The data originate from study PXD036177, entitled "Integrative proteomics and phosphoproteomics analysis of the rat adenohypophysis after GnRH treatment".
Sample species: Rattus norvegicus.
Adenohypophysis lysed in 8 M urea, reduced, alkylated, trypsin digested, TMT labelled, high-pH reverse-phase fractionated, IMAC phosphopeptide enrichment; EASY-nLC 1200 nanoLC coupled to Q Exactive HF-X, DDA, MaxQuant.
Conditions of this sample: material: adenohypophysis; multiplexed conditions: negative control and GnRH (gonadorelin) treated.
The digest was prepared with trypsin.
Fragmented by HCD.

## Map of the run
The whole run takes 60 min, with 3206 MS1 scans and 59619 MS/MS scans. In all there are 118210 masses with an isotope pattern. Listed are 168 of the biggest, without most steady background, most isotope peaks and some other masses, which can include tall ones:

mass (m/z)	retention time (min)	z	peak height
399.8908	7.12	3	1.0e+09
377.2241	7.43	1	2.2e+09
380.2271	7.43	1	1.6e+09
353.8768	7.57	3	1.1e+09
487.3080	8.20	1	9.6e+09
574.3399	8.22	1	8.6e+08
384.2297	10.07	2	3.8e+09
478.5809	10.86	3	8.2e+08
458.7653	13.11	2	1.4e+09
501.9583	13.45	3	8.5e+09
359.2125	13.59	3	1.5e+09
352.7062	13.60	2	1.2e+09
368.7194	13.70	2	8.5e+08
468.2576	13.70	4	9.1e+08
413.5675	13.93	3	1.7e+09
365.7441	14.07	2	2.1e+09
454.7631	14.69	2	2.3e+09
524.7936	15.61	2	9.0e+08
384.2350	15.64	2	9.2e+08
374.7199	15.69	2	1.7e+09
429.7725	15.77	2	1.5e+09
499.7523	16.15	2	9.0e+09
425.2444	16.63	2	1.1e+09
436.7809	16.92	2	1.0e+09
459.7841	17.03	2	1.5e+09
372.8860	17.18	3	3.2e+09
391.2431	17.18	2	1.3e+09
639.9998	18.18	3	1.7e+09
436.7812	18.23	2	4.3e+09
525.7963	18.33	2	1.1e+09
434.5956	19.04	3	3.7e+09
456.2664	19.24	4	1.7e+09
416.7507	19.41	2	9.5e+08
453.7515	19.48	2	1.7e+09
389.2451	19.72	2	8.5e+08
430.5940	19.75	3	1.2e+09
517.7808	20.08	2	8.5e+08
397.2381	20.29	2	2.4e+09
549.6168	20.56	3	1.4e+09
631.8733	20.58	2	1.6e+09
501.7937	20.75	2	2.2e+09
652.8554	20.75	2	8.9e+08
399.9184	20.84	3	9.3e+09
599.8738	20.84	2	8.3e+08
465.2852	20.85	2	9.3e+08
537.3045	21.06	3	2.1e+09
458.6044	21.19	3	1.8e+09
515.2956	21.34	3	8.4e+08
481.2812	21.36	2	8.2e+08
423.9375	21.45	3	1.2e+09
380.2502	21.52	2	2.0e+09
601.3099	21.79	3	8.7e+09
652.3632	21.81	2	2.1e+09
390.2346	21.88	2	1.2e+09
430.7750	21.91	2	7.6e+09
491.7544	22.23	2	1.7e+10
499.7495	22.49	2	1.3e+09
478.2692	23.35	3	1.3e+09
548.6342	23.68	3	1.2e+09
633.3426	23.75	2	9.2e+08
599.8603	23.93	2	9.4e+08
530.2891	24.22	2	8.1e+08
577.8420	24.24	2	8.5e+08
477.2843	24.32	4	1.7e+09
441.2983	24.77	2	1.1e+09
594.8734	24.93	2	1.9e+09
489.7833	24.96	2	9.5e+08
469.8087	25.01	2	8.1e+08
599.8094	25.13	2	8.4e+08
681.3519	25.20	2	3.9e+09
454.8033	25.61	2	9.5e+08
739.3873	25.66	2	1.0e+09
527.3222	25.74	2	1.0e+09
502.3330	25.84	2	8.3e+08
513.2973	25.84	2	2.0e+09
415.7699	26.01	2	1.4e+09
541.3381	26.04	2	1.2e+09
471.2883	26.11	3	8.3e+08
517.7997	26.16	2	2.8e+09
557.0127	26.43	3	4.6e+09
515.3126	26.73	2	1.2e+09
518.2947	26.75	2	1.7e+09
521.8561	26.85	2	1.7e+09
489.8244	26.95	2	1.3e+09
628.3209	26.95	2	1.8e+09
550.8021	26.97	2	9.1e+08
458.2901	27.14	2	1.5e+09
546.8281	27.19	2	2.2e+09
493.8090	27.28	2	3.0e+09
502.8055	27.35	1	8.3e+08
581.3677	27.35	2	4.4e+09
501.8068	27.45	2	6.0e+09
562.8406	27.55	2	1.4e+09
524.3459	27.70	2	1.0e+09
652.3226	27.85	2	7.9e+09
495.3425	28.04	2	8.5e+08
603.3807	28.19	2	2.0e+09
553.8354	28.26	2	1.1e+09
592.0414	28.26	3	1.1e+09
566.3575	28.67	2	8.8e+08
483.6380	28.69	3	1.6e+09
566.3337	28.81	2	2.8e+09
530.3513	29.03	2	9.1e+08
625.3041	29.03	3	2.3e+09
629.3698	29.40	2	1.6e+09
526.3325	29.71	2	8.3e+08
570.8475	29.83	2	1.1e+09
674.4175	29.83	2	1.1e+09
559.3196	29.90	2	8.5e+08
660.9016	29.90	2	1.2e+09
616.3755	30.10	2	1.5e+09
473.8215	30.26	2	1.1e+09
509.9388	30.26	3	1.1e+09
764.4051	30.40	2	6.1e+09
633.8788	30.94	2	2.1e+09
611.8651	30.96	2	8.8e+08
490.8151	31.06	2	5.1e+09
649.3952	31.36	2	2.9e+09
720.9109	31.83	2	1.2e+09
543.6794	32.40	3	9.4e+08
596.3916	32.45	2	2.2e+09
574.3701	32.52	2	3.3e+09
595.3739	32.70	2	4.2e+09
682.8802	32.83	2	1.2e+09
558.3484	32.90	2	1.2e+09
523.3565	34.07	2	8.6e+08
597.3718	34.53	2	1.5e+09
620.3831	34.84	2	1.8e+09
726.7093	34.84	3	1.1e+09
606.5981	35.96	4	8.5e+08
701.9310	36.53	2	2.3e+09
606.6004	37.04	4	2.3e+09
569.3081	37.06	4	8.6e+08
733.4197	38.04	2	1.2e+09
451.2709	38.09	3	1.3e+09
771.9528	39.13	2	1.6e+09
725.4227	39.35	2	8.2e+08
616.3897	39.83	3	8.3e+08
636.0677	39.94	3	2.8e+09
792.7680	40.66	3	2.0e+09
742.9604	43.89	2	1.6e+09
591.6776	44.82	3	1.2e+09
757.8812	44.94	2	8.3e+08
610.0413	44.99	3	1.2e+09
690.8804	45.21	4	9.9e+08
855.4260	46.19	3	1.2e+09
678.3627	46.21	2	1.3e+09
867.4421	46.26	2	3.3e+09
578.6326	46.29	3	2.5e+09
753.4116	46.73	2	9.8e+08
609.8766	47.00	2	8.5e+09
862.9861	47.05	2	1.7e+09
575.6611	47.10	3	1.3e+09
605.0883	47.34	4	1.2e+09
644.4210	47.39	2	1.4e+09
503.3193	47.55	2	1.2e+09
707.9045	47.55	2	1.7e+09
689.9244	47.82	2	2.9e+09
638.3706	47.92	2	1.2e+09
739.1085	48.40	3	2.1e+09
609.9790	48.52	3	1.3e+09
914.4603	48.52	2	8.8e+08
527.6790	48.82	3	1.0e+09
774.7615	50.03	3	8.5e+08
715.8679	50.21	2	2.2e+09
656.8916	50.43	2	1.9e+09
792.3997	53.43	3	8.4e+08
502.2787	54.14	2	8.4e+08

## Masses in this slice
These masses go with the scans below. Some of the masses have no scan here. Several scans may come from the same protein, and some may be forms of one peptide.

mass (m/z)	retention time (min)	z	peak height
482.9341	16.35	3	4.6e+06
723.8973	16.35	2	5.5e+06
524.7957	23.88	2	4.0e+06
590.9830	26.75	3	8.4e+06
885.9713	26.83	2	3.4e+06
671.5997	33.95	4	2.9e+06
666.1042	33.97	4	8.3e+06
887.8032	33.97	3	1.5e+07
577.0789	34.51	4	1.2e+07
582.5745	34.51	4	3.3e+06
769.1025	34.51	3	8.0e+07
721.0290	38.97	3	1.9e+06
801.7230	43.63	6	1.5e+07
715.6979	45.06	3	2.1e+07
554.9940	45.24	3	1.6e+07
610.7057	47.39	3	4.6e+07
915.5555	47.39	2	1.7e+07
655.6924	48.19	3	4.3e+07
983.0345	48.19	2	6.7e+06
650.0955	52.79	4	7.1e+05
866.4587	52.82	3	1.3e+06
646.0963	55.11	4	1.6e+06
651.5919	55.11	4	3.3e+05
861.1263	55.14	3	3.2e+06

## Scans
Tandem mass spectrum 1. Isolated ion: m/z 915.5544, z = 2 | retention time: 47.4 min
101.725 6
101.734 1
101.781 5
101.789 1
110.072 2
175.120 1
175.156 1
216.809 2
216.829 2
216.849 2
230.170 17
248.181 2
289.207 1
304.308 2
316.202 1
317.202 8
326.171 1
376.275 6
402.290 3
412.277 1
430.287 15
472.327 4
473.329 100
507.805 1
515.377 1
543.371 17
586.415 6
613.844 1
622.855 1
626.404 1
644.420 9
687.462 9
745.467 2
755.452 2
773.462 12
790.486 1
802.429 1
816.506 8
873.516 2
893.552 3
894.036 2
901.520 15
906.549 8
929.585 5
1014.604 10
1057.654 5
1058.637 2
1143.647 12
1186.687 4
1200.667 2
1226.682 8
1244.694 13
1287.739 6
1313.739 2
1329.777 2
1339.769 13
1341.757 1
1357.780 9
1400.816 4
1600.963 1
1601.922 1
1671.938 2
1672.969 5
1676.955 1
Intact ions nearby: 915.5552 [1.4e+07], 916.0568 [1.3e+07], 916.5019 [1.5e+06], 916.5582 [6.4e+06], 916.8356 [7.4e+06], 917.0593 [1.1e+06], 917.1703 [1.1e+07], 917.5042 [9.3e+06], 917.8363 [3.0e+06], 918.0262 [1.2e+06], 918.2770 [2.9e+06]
Possible peptides:
  (+229.16)-SILTEQLETIPK(+229.16) [confident]
Peak identities:
mz,ion
473.33,y2
543.37,b3
230.17,intact tag
901.52,b6
430.29,b2
1244.69,b9
1339.77,b10-H2O
773.46,b5
1143.65,b8
1014.60,b7
687.46,y4
1357.78,b10
644.42,b4
906.55,parent-H2O++
317.20,b1
816.51,y5
1226.68,b9-H2O
586.42,y3
376.28,y1
1287.74,y9
929.59,y6
1057.65,y7
1400.82,y10
1186.69,y8
402.29,a2
745.47,a5
1329.78,a10
755.45,b5-H2O
515.38,a3
289.21,a1
412.28,b2-H2O
626.40,b4-H2O

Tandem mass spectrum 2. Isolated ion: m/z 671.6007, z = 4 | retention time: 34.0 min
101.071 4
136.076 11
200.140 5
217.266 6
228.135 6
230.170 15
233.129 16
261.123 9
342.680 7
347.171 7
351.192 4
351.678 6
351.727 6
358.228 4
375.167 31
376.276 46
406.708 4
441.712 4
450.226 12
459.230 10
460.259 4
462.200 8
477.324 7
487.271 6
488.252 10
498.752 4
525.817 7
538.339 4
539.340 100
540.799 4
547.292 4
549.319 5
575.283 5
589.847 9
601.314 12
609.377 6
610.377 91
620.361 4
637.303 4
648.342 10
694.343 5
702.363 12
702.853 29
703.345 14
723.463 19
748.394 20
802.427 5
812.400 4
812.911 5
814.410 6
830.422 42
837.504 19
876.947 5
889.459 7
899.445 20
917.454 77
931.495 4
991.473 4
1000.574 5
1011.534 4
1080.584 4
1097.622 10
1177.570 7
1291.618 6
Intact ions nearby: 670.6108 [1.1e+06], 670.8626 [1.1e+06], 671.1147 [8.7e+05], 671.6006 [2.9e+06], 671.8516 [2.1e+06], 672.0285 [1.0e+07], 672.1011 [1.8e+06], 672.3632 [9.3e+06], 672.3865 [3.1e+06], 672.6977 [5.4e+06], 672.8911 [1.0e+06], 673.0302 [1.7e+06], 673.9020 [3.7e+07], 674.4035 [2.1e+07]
Possible peptides:
  (+229.16)-ETSTPSVQEPTLTETEPQTK(+229.16) + a sodium ion in place of a proton (+21.982 Da) (site open) [tentative]
Peak identities:
mz,ion
376.28,y1
748.39,y11++
230.17,intact tag
648.34,b4
477.32,y2
814.41,b6-H2O
876.95,y13++
812.91,y12++
101.07,immonium Q
460.26,b2
931.50,b7
547.29,b3

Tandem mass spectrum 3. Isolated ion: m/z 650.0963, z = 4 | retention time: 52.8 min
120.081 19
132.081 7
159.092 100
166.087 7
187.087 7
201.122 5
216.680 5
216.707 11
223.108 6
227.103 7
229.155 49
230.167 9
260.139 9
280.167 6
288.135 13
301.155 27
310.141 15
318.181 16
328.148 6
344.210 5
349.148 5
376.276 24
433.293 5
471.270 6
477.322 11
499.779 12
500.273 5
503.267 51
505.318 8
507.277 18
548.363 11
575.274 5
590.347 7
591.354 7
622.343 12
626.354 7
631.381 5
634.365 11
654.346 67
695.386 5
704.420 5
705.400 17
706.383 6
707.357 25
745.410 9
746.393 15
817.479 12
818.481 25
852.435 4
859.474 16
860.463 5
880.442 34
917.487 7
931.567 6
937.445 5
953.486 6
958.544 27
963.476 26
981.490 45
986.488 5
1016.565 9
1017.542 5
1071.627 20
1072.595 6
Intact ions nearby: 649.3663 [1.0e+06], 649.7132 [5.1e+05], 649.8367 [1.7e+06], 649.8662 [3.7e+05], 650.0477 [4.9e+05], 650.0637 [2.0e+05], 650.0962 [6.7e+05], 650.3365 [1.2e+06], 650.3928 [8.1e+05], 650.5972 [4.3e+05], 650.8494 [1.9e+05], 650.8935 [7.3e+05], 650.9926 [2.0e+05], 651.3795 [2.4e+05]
Possible peptides:
  (+229.16)-QDSFPISLEQAVTDAAM(+15.99)ATK(+229.16) [fairly confident]
Peak identities:
mz,ion
707.36,b4
376.28,y1
120.08,immonium F
477.32,y2
548.36,y3
917.49,b6
695.39,y4

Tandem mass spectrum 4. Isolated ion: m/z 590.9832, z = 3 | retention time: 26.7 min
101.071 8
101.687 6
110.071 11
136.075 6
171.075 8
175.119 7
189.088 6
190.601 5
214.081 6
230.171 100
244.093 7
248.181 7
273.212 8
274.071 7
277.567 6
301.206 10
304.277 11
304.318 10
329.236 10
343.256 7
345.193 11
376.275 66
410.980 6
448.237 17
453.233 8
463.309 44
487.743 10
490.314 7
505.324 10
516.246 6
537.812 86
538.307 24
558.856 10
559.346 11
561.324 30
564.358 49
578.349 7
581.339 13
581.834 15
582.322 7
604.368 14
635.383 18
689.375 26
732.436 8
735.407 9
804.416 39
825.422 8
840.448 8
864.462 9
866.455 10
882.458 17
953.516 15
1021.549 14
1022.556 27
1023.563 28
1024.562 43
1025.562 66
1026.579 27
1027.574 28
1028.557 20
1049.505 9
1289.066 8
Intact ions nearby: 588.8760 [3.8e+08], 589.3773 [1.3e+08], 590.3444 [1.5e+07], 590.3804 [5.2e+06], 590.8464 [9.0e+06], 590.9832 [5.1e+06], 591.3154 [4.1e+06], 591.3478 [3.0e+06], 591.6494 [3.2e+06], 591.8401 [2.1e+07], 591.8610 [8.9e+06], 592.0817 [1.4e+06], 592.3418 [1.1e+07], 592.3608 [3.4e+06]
Possible peptides:
  (+229.16)-MSLQDTSGSATSK(+229.16) [confident]
Peak identities:
mz,ion
230.17,intact tag
376.28,y1
564.36,y3
463.31,y2
804.42,b5
561.32,b3
689.38,b4
635.38,y4
448.24,b2
1049.51,b8
101.07,immonium Q

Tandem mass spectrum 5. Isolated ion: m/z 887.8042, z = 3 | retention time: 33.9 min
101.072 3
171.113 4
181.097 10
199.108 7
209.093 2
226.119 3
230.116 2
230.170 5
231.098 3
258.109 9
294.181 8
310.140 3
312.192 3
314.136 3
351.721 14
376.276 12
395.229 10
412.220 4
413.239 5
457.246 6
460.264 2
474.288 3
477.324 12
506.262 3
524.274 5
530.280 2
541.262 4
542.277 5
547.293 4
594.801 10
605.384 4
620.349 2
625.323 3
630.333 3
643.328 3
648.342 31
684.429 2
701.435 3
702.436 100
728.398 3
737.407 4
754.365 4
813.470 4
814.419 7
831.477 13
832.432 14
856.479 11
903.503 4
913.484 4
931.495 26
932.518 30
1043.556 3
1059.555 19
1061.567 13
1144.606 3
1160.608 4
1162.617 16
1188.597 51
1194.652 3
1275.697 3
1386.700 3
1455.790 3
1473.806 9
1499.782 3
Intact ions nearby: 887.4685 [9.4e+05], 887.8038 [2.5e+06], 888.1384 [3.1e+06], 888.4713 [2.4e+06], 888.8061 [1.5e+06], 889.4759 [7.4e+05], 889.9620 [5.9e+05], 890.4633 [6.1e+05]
Possible peptides:
  (+229.16)-ETSTPSVQEPTLTETEPQTK(+229.16) [confident]
Peak identities:
mz,ion
702.44,y4
1188.60,b9
648.34,b4
931.50,b7
1059.56,b8
1162.62,y8
351.72,y4++
832.43,b6
1061.57,y7
831.48,y5
477.32,y2
376.28,y1
181.10,int TP-H2O
1473.81,y11
258.11,int QE
294.18,int PTL-H2O
199.11,int TP
814.42,b6-H2O
230.17,intact tag
413.24,int PTLT
605.38,y3
913.48,b7-H2O
903.50,a7
1160.61,a9
813.47,y5-H2O
547.29,b3
737.41,y11++
541.26,int PSVQE
412.22,int PSVQ
171.11,int TP-CO
226.12,int PQ
1144.61,y8-H2O
231.10,int TE
312.19,int PTL
630.33,b4-H2O
643.33,int PTLTET
1043.56,y7-H2O
1275.70,y9
101.07,immonium Q
1499.78,b12
1386.70,b11
1455.79,y11-H2O
728.40,y11-H2O++
230.12,int QT
460.26,b2
620.35,a4
684.43,y4-H2O

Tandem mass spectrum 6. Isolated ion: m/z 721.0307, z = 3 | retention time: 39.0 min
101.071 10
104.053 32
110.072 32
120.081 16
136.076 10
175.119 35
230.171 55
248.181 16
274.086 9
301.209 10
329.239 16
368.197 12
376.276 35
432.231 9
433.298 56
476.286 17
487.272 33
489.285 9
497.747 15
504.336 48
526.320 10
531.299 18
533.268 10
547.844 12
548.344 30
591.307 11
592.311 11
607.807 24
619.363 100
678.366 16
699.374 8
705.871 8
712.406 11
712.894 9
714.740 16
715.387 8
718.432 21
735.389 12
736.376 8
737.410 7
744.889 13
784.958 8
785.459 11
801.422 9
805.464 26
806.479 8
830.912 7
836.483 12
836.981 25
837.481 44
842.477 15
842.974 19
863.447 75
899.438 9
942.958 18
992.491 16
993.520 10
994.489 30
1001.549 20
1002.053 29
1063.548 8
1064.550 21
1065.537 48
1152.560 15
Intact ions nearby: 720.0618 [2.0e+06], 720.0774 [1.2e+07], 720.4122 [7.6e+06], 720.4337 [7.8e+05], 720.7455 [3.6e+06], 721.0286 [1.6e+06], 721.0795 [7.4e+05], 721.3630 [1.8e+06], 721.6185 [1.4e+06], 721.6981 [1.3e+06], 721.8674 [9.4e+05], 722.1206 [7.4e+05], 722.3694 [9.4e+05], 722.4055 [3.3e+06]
Possible peptides:
  (+229.16)-VSDFGQMASGM(+15.99)SVDAGK(+229.16) [confident]
Peak identities:
mz,ion
619.36,y4
863.45,b6
433.30,y2
230.17,intact tag
504.34,y3
376.28,y1
104.05,immonium M
994.49,b7
805.46,y6
718.43,y5
531.30,b3
329.24,b1
120.08,immonium F
678.37,b4
992.49,y8-NH3
1152.56,b9
735.39,b5
101.07,immonium Q
Further peaks fit a co-eluting peptide: (+229.16)-AADHLK(+229.16)PFLDDSTLR [z=3] - y1 175.12, y4 476.29, b3 487.27, y5 591.31, y9 1063.55

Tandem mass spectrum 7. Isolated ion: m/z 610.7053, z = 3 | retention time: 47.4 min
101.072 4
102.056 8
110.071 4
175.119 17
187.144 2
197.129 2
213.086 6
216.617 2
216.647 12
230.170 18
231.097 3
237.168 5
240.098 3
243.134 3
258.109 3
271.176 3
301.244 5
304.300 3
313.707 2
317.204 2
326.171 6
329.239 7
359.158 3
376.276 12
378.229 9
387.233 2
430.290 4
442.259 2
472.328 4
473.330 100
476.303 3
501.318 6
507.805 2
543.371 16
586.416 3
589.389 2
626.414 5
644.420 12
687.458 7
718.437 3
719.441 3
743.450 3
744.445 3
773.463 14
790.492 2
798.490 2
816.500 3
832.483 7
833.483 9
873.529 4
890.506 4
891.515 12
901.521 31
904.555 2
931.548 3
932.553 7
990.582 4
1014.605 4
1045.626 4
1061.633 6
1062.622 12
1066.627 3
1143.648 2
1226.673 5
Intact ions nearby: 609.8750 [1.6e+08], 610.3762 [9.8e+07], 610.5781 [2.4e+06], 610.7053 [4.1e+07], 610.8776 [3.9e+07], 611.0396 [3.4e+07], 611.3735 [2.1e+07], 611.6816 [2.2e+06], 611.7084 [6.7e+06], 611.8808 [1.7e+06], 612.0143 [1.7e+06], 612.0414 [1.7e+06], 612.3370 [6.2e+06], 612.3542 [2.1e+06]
Same neutral mass as scan 1, in a different charge state and at about the same time. The peaks in common include that scan's b6, b7, b8, y1, y2, y3, y4 and y5.
Possible peptides:
  (+229.16)-SILTEQLETIPK(+229.16) [confident]
Peak identities:
mz,ion
473.33,y2
901.52,b6
230.17,intact tag
543.37,b3
773.46,b5
644.42,b4
376.28,y1
102.06,immonium E
687.46,y4
213.09,int TE-H2O
1226.67,b9-H2O
237.17,y2++
626.41,b4-H2O
430.29,b2
101.07,immonium Q
1014.61,b7
873.53,a6
231.10,int TE
586.42,y3
240.10,int EQ-H2O
258.11,int EQ
243.13,int LE
359.16,int TEQ
816.50,y5
1143.65,b8
317.20,b1
798.49,y5-H2O
Further peaks fit a co-eluting peptide: (+229.16)-VFLENVIR [z=2] - y1 175.12, y4 501.32, b3 589.39, b4 718.44, b5 832.48, y7 890.51, b6 931.55

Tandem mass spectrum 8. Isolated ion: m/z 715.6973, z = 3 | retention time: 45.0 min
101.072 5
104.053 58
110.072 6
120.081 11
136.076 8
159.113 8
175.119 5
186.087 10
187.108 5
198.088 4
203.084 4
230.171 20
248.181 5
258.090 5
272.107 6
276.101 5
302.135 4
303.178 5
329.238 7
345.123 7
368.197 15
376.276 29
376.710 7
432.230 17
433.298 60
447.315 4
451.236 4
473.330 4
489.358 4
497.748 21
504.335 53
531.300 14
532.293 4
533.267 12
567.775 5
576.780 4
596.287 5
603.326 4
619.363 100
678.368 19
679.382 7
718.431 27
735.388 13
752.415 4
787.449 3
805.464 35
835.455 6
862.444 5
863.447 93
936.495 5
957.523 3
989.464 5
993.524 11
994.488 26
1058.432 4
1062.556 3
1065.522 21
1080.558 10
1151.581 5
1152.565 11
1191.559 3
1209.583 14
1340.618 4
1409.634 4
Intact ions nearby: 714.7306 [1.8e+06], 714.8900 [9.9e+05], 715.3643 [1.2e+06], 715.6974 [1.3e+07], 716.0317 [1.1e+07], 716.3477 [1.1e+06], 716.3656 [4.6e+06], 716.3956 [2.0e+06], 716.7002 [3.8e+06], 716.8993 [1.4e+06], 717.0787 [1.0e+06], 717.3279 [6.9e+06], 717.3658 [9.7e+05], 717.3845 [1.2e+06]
Compared with scan 6, this peptide measures about 16.00 Da lighter. Shared peaks include scan 6's b7, b9, y1, y2, y3, y4, y5 and y6.
Possible peptides:
  (+229.16)-VSDFGQMASGMSVDAGK(+229.16) [confident]
Peak identities:
mz,ion
619.36,y4
863.45,b6
433.30,y2
104.05,immonium M
504.34,y3
805.46,y6
376.28,y1
718.43,y5
994.49,b7
1065.52,b8
230.17,intact tag
678.37,b4
1209.58,b10
531.30,b3
735.39,b5
1152.57,b9
120.08,immonium F
993.52,y8
1080.56,y9
186.09,int GQ
159.11,int SV-CO
329.24,b1
835.46,a6
936.50,y7
187.11,int SV
101.07,immonium Q
276.10,int SGM
258.09,int SGM-H2O
1340.62,b11
1409.63,b12-H2O
302.14,int SVD
203.08,int MA
1191.56,b10-H2O
1062.56,y9-H2O
787.45,y6-H2O

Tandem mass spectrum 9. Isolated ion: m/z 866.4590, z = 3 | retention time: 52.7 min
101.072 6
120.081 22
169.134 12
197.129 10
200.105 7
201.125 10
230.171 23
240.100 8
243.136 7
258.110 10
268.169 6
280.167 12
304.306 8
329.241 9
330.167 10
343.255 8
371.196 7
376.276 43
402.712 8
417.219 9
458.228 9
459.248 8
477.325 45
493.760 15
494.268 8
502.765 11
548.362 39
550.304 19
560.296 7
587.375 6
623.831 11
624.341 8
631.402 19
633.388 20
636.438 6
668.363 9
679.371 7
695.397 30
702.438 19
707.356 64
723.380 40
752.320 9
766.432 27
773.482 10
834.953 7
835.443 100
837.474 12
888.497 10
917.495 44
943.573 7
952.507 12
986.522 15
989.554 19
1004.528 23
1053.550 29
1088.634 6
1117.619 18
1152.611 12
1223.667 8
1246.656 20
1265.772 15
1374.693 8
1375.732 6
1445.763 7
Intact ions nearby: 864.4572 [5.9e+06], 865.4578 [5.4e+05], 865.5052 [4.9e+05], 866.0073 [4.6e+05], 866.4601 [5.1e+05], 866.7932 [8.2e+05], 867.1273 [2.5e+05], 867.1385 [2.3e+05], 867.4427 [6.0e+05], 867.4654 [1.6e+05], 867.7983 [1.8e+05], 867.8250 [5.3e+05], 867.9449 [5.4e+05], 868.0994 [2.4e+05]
The same neutral mass as scan 3, in a different charge state and at about the same time. Recurring here: scan 3's b4, b6, y1, y2, y3 and y4.
Possible peptides:
  (+229.16)-QDSFPISLEQAVTDAAM(+15.99)ATK(+229.16) [confident]
Peak identities:
mz,ion
707.36,b4
477.33,y2
917.50,b6
376.28,y1
548.36,y3
695.40,y4
1053.55,y8
766.43,y5
230.17,intact tag
1004.53,b7
120.08,immonium F
1246.66,b9
702.44,y5-CH4SO
989.55,y8-CH4SO
631.40,y4-CH4SO
1117.62,b8
986.52,b7-H2O
952.51,y7
1152.61,y9
837.47,y6
201.13,int IS
330.17,int SLE
888.50,y7-CH4SO
258.11,int EQ
668.36,int PISLEQ
458.23,int SLEQ
1374.69,b10
1223.67,y10
240.10,int EQ-H2O
243.14,int LE
200.11,int QA
371.20,int LEQ
1445.76,b11
560.30,b3
101.07,immonium Q

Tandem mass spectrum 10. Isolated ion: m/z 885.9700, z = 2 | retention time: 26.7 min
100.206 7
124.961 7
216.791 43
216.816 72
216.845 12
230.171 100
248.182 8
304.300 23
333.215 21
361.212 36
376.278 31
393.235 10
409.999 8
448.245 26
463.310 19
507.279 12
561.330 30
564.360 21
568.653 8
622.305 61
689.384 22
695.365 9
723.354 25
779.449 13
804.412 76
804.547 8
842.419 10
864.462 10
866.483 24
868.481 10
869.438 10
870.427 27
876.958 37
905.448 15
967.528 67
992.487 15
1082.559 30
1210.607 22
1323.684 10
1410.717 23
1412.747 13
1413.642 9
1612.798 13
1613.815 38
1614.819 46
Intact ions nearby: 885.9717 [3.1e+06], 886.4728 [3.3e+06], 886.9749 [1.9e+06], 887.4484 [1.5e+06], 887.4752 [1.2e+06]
Same neutral mass as scan 4, in a different charge state and at about the same time. Shared peaks include scan 4's b2, b3, b4, b5, y1, y2 and y3.
Possible peptides:
  (+229.16)-MSLQDTSGSATSK(+229.16) [confident]
Peak identities:
mz,ion
230.17,intact tag
804.41,b5
967.53,y8
876.96,parent-H2O++
361.21,b1
376.28,y1
1082.56,y9
561.33,b3
448.25,b2
866.48,y7
1410.72,y12
689.38,b4
1210.61,y10
564.36,y3
333.22,a1
463.31,y2
992.49,b7
905.45,b6
779.45,y6
1323.68,y11

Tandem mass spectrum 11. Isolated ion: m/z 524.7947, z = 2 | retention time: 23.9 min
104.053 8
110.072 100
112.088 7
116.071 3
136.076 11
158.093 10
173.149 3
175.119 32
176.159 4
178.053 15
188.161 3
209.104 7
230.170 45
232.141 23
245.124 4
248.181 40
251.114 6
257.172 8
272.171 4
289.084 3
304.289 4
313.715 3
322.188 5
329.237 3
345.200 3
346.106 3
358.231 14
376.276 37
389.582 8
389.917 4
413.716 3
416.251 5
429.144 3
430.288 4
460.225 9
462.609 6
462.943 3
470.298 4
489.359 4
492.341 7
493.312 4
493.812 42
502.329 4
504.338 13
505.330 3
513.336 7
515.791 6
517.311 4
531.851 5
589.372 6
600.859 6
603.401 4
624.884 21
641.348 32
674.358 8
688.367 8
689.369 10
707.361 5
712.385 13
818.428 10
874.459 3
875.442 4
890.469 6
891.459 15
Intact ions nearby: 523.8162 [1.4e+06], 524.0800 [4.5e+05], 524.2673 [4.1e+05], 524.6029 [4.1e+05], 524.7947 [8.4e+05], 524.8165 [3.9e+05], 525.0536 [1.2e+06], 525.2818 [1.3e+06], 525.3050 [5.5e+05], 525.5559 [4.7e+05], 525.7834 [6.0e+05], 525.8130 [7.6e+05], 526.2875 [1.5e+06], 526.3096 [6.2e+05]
Possible peptides:
  (+229.16)-DDLTLSR [fairly confident]
Peak identities:
mz,ion
230.17,intact tag
175.12,y1
158.09,y1-NH3
460.23,b2
674.36,b4
112.09,immonium R-NH3
589.37,y5
515.79,parent-H2O++
245.12,y2-NH3
874.46,b6
345.20,b1

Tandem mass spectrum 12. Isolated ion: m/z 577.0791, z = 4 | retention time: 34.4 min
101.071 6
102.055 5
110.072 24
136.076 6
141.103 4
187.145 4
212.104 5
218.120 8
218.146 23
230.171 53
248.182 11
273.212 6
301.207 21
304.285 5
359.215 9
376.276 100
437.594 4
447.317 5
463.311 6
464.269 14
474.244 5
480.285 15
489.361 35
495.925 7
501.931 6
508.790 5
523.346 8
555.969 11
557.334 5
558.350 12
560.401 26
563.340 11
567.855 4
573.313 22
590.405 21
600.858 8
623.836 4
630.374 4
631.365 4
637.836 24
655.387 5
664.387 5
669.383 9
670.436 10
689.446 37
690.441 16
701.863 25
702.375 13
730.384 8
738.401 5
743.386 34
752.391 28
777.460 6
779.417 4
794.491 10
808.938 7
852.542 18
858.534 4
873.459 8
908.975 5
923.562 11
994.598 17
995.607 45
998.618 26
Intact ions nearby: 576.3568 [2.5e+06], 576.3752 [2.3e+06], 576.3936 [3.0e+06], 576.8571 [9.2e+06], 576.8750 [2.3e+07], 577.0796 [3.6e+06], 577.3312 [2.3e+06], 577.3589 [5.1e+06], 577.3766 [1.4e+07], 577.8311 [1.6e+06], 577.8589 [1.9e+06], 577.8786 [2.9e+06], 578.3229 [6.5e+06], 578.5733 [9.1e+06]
Possible peptides:
  (+229.16)-EDQK(+229.16)GEEQTIEALK(+229.16) [confident]
Peak identities:
mz,ion
376.28,y1
230.17,intact tag
689.45,y4
489.36,y2
743.39,b9-H2O++
752.39,b9++
560.40,y3
701.86,b8++
637.84,b7++
573.31,b6++
480.29,b4++
359.22,b1
873.46,b11++
808.94,b10++
101.07,immonium Q
474.24,b2
508.79,b5++
908.98,b12++
102.06,immonium E

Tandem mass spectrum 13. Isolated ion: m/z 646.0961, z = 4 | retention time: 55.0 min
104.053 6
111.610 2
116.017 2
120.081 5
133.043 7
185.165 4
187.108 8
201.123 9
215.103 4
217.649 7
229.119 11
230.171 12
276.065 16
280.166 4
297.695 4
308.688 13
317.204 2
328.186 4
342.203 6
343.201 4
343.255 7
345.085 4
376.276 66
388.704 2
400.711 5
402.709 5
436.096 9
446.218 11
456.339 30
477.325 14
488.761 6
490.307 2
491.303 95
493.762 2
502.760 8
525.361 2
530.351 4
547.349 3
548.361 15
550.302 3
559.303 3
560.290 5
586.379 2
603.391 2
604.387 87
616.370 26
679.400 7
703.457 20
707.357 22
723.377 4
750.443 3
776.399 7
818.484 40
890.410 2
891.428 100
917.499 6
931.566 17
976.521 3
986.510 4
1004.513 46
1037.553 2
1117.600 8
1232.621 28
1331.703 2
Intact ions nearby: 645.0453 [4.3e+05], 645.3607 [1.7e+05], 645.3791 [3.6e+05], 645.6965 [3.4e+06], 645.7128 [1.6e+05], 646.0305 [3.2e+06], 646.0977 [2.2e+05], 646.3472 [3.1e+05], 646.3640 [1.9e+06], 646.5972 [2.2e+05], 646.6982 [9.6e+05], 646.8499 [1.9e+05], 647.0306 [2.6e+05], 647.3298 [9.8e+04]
Compared with scan 9, this peptide measures about 16.00 Da lighter. The peaks in common include scan 9's b3, b4, b6, b8, y1, y2 and y3. Shifted by that mass: that scan's y4 to 679.40, y5 to 750.44, y8 to 1037.55.
Possible peptides:
  (+229.16)-QDSFPISLEQAVTDAAMATK(+229.16) [confident]
Peak identities:
mz,ion
376.28,y1
707.36,b4
548.36,y3
477.33,y2
230.17,intact tag
1117.60,b8
679.40,y4
917.50,b6
104.05,immonium M
120.08,immonium F
560.29,b3
530.35,y3-H2O
986.51,b7-H2O
750.44,y5
1037.55,y8
Further peaks fit a co-eluting peptide: (+229.16)-LIC(+57.02)C(+57.02)DILDVLDK(+229.16) [z=3] - b2 456.34, y2 491.30, y3 604.39, b3 616.37, y4 703.46, b4 776.40, y5 818.48, b5 891.43, y6 931.57, b6 1004.51, b8 1232.62

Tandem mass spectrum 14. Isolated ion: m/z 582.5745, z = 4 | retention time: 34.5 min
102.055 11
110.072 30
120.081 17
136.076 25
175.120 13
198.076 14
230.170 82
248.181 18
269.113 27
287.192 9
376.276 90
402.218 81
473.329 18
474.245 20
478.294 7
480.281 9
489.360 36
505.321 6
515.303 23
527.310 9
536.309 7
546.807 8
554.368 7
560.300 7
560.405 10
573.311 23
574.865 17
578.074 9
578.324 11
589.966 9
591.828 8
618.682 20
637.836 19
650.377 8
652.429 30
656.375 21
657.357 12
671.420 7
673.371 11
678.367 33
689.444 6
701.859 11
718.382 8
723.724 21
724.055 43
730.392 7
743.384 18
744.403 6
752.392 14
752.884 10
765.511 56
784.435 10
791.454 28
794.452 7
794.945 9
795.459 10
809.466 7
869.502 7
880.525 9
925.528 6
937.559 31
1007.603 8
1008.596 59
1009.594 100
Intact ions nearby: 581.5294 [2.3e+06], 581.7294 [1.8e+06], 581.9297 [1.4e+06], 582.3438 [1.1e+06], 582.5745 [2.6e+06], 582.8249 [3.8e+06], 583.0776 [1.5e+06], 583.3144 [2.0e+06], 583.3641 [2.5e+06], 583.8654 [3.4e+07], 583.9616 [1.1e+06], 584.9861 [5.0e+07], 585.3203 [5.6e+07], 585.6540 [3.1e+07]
Relative to scan 12, the neutral mass is about 21.98 Da heavier. The peaks in common include scan 12's b4++, b6++, b7++, b8++, b9++, y1, y2 and y3.
Possible peptides:
  (+229.16)-EDQK(+229.16)GEEQTIEALK(+229.16) and a sodium ion in place of a proton (+21.982 Da), position not fixed by the fragments [fairly confident]
Peak identities:
mz,ion
376.28,y1
230.17,intact tag
489.36,y2
573.31,b6++
618.68,y12+++
474.25,b2
637.84,b7++
743.38,b9-H2O++
752.39,b9++
578.32,parent-NH3++++
102.06,immonium E
673.37,int K(+229.16)GEE
701.86,b8++
560.41,y3
578.07,parent-H2O++++
527.31,y7++
480.28,b4++
591.83,y8++

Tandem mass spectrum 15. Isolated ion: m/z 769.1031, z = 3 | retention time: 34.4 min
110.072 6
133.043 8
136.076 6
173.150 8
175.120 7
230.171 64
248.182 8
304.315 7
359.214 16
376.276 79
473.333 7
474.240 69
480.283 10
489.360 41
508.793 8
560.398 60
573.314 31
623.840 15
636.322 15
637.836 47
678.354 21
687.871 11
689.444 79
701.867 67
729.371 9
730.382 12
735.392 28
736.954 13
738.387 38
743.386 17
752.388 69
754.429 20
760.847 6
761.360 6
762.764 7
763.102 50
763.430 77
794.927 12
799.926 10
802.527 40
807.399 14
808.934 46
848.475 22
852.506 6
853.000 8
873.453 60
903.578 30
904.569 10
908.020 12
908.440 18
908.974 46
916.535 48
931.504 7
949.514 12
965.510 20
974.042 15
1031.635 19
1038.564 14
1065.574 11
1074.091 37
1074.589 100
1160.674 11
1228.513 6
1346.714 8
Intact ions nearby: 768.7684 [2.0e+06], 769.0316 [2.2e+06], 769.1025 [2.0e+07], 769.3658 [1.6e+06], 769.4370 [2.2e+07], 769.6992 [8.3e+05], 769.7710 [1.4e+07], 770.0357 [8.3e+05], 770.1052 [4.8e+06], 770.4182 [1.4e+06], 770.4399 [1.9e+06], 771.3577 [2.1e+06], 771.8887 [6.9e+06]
The same neutral mass as scan 12, at another charge and at about the same time. Shared peaks include scan 12's b9++, b10++, b11++, b12++, y1, y2, y3 and y4.
Possible peptides:
  (+229.16)-EDQK(+229.16)GEEQTIEALK(+229.16) [confident]
Peak identities:
mz,ion
689.44,y4
376.28,y1
763.43,parent-NH3+++
474.24,b2
752.39,b9++
701.87,b8++
230.17,intact tag
873.45,b11++
560.40,y3
763.10,parent-H2O+++
916.54,y12++
637.84,b7++
808.93,b10++
908.97,b12++
489.36,y2
802.53,y5
573.31,b6++
903.58,y6
965.51,b13++
1031.64,y7
743.39,b9-H2O++
359.21,b1
974.04,y13++
908.02,y12-NH3++
1160.67,y8
799.93,b10-H2O++
480.28,b4++
508.79,b5++
853.00,y11++ isotope
852.51,y11++

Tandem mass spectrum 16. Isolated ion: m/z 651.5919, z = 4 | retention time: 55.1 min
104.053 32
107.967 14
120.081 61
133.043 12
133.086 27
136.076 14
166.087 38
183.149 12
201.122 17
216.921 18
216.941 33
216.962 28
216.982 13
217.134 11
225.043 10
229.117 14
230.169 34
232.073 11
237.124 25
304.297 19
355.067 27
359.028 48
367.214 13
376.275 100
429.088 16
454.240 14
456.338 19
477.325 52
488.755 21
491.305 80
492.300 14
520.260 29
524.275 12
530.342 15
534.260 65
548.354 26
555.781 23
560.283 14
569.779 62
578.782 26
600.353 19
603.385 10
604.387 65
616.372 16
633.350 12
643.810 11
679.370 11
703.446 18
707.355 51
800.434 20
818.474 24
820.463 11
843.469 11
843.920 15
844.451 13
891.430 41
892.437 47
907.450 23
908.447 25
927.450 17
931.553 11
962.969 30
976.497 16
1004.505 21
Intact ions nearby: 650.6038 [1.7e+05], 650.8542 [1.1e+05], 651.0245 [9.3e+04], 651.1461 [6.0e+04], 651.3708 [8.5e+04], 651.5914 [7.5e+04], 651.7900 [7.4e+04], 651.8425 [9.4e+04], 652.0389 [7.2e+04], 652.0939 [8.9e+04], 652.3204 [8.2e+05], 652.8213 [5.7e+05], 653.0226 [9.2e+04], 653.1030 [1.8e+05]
Possible peptides:
  (+229.16)-QDSFPISLEQAVTDAAMATK(+229.16) plus a sodium ion in place of a proton (+21.982 Da), site not determined [tentative]
Peak identities:
mz,ion
376.28,y1
120.08,immonium F
477.33,y2
707.36,b4
230.17,intact tag
104.05,immonium M
548.35,y3
843.92,y14++
530.34,y3-H2O
560.28,b3
367.21,y5-NH3++

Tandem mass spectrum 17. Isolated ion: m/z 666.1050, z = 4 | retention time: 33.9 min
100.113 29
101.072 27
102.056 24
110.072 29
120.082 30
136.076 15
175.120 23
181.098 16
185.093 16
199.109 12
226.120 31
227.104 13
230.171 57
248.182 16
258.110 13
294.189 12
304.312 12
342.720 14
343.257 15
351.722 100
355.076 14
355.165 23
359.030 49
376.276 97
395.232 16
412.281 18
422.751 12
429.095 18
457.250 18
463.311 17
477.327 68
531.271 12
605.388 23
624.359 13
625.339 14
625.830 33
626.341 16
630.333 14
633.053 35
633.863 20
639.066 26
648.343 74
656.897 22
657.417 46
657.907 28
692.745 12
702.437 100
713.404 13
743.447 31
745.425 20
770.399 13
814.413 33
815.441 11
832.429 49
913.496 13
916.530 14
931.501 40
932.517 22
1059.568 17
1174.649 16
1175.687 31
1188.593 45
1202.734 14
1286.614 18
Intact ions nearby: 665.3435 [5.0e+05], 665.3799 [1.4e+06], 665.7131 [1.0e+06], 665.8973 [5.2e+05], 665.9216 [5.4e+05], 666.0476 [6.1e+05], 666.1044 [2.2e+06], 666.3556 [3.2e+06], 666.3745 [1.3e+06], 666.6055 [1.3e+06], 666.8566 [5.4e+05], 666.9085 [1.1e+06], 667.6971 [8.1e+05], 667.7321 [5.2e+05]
The same neutral mass as scan 5, in a different charge state and at about the same time. Recurring here: that scan's b7, b8, b9, y1, y2, y3, y4 and y4++.
Possible peptides:
  (+229.16)-ETSTPSVQEPTLTETEPQTK(+229.16) [confident]
Peak identities:
mz,ion
351.72,y4++
702.44,y4
376.28,y1
648.34,b4
477.33,y2
230.17,intact tag
832.43,b6
1188.59,b9
931.50,b7
814.41,b6-H2O
226.12,int PQ
101.07,immonium Q
102.06,immonium E
605.39,y3
355.17,int QEP
932.52,y6
1059.57,b8
185.09,int PS
181.10,int TP-H2O
342.72,y4-H2O++
630.33,b4-H2O
227.10,int EP
913.50,b7-H2O
258.11,int QE
294.19,y3-H2O++
199.11,int TP

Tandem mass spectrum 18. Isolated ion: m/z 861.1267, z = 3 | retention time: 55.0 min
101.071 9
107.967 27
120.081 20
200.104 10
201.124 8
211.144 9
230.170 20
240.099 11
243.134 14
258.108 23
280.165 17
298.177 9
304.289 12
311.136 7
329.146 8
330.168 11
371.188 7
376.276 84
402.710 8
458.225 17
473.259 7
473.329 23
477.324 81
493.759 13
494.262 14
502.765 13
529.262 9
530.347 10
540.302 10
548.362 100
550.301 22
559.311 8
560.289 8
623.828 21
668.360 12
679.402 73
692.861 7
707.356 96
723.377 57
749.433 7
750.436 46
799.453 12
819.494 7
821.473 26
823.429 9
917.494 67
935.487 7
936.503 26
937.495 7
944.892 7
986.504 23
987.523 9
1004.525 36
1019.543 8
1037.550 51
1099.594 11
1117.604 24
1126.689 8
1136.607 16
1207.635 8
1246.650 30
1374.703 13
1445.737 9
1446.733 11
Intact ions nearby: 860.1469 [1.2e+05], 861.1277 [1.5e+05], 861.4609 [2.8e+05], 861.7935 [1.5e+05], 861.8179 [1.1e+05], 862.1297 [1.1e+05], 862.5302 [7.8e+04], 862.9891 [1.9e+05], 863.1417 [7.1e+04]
The same neutral mass as scan 13, in a different charge state and at about the same time. The peaks in common include that scan's b6, b8, y1, y2, y3, y4, y5 and y8.
Possible peptides:
  (+229.16)-QDSFPISLEQAVTDAAMATK(+229.16) [confident]
Peak identities:
mz,ion
548.36,y3
707.36,b4
376.28,y1
477.32,y2
679.40,y4
917.49,b6
1037.55,y8
750.44,y5
1004.53,b7
1246.65,b9
936.50,y7
821.47,y6
1117.60,b8
258.11,int EQ
986.50,b7-H2O
230.17,intact tag
120.08,immonium F
458.23,int SLEQ
280.17,int PIS-H2O
1136.61,y9
243.13,int LE
1374.70,b10
668.36,y11++
240.10,int EQ-H2O
1446.73,y12-H2O
330.17,int SLE
1099.59,b8-H2O
200.10,int QA
540.30,int PISLE
530.35,y3-H2O
1445.74,b11
298.18,int PIS
101.07,immonium Q
211.14,int PI
1019.54,y8-H2O
329.15,int EQA
560.29,b3
201.12,int IS
473.26,b2
311.14,int EQA-H2O

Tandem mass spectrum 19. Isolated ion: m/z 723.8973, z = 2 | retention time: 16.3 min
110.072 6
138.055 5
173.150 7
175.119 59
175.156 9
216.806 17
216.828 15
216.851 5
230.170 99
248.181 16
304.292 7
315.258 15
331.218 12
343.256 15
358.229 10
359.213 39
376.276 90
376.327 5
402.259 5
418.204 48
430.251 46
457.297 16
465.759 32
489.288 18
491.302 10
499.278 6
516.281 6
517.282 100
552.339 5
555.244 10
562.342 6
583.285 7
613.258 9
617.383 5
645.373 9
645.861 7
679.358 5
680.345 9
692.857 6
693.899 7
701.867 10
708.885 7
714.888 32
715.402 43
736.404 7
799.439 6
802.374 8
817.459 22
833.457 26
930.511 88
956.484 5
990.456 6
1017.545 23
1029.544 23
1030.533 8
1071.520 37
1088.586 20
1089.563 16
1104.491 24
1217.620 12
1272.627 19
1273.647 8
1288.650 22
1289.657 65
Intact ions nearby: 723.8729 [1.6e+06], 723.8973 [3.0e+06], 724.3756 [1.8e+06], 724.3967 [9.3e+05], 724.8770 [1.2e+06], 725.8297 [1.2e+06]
Possible peptides:
  (+229.16)-EASPPSSADK(+229.16) [confident]
Peak identities:
mz,ion
517.28,b3
230.17,intact tag
376.28,y1
930.51,y7
430.25,b2
359.21,b1
1071.52,b9
465.76,y7++
714.89,parent-H2O++
833.46,y6
1017.55,y8
1088.59,y9
489.29,a3
331.22,a1
491.30,y2
555.24,int PPSSAD
736.40,y5
562.34,y3
956.48,b8
402.26,a2
Further peaks fit a co-eluting peptide: (+229.16)-INSTATPDQDR [z=2] - y1 175.12, y3 418.20, b2 457.30, y7 802.37, b6 817.46, y9 990.46, b8 1029.54, y10 1104.49, b10 1272.63

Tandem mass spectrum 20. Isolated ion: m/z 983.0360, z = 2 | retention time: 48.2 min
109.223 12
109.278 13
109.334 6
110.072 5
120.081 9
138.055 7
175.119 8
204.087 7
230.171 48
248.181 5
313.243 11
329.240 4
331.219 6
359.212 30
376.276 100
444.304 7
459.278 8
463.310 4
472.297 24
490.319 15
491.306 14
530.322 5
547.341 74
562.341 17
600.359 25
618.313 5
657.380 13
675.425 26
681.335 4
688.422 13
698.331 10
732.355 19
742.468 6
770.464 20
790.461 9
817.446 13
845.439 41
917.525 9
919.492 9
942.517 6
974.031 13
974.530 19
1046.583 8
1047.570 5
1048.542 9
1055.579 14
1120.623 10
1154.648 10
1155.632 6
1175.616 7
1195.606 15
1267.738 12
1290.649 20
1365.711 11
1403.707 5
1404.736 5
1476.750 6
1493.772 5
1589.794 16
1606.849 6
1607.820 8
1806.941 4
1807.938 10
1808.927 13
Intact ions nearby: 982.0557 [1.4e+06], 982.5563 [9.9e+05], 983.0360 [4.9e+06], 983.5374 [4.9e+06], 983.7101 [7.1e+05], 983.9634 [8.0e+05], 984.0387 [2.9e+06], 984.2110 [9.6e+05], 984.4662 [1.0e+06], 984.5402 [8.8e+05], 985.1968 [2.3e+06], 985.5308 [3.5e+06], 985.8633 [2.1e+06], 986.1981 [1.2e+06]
Possible peptides:
  (+229.16)-EIQGLFEEDIADK(+229.16) [confident]
Peak identities:
mz,ion
376.28,y1
230.17,intact tag
359.21,b1
675.43,y4
600.36,b3
472.30,b2
770.46,b5
1290.65,b9
974.53,parent-NH3++
562.34,y3
1589.79,b12
1195.61,y8
491.31,y2
974.03,parent-H2O++
657.38,b4
1365.71,y10
1048.54,y7
917.53,b6
919.49,y6
790.46,y5
120.08,immonium F
1046.58,b7
444.30,a2
1175.62,b8
331.22,a1
742.47,a5
1606.85,y12
1476.75,y11-NH3
1403.71,b10
1493.77,y11

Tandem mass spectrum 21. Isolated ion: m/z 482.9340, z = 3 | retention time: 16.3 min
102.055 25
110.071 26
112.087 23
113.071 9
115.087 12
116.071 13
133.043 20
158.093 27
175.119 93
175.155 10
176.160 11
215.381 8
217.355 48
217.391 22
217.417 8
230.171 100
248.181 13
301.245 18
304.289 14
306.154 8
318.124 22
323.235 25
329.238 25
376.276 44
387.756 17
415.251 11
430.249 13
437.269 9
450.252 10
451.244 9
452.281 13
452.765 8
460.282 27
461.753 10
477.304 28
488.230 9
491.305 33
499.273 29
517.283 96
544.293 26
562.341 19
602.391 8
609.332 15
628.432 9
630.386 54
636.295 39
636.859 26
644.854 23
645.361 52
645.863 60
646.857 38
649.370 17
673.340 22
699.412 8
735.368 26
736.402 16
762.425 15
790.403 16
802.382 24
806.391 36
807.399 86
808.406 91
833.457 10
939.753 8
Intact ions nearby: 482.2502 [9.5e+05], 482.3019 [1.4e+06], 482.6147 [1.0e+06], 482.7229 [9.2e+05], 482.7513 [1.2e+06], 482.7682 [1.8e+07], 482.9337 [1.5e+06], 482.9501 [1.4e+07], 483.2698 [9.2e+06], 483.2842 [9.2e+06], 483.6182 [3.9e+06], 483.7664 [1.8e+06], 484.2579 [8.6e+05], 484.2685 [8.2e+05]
Same neutral mass as scan 19, in a different charge state and at about the same time. Shared peaks include that scan's b2, b3, y1, y2, y3, y5 and y6.
Possible peptides:
  (+229.16)-EASPPSSADK(+229.16) [confident]
Peak identities:
mz,ion
230.17,intact tag
517.28,b3
376.28,y1
491.31,y2
499.27,b3-H2O
102.06,immonium E
562.34,y3
649.37,y4
736.40,y5
430.25,b2
833.46,y6

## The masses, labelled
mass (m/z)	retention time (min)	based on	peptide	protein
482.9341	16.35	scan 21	(+229.16)-EASPPSSADK(+229.16)	Map2
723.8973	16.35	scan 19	(+229.16)-EASPPSSADK(+229.16)	Map2
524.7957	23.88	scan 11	(+229.16)-DDLTLSR	Map2
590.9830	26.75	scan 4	(+229.16)-MSLQDTSGSATSK(+229.16)	Map2
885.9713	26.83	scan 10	(+229.16)-MSLQDTSGSATSK(+229.16)	Map2
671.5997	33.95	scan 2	(+229.16)-ETSTPSVQEPTLTETEPQTK(+229.16) + a sodium ion in place of a proton (+21.982 Da) (site open) (only a guess)	Map2, if the peptide is right
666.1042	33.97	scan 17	(+229.16)-ETSTPSVQEPTLTETEPQTK(+229.16)	Map2
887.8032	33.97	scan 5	(+229.16)-ETSTPSVQEPTLTETEPQTK(+229.16)	Map2
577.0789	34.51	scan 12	(+229.16)-EDQK(+229.16)GEEQTIEALK(+229.16)	Map2 (or a close relative)
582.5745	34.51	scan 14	(+229.16)-EDQK(+229.16)GEEQTIEALK(+229.16) with a sodium ion in place of a proton (+21.982 Da) (unlocalised)	Map2 (or a close relative)
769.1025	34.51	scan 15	(+229.16)-EDQK(+229.16)GEEQTIEALK(+229.16)	Map2 (or a close relative)
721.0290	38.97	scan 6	(+229.16)-VSDFGQMASGM(+15.99)SVDAGK(+229.16)	Map2
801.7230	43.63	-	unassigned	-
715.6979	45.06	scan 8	(+229.16)-VSDFGQMASGMSVDAGK(+229.16)	Map2
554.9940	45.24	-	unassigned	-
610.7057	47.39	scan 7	(+229.16)-SILTEQLETIPK(+229.16)	Map2
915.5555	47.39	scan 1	(+229.16)-SILTEQLETIPK(+229.16)	Map2
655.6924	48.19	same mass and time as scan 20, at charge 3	(+229.16)-EIQGLFEEDIADK(+229.16)	Map2
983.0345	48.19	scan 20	(+229.16)-EIQGLFEEDIADK(+229.16)	Map2
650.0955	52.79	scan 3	(+229.16)-QDSFPISLEQAVTDAAM(+15.99)ATK(+229.16)	Map2
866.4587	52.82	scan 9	(+229.16)-QDSFPISLEQAVTDAAM(+15.99)ATK(+229.16)	Map2
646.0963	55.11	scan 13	(+229.16)-QDSFPISLEQAVTDAAMATK(+229.16)	Map2
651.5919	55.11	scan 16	(+229.16)-QDSFPISLEQAVTDAAMATK(+229.16) with a sodium ion in place of a proton (+21.982 Da) (unlocalised) (only a guess)	Map2, if the peptide is right
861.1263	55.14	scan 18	(+229.16)-QDSFPISLEQAVTDAAMATK(+229.16)	Map2

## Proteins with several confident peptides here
- Scans 1, 3, 4, 5, 6, 7, 8, 9, 10, 11, 12, 13, 14, 15, 17, 18, 19, 20 and 21: 9 peptides of Microtubule-associated protein 2 (Map2, P15146). These scans cover residues 352-364, 422-441, 482-515, 532-544, 682-688, 937-946, 1057-1073 and 1404-1415 of its 1861 residues. 1 of the peptides could also come from a close relative. Scans 2 and 16 may belong here too.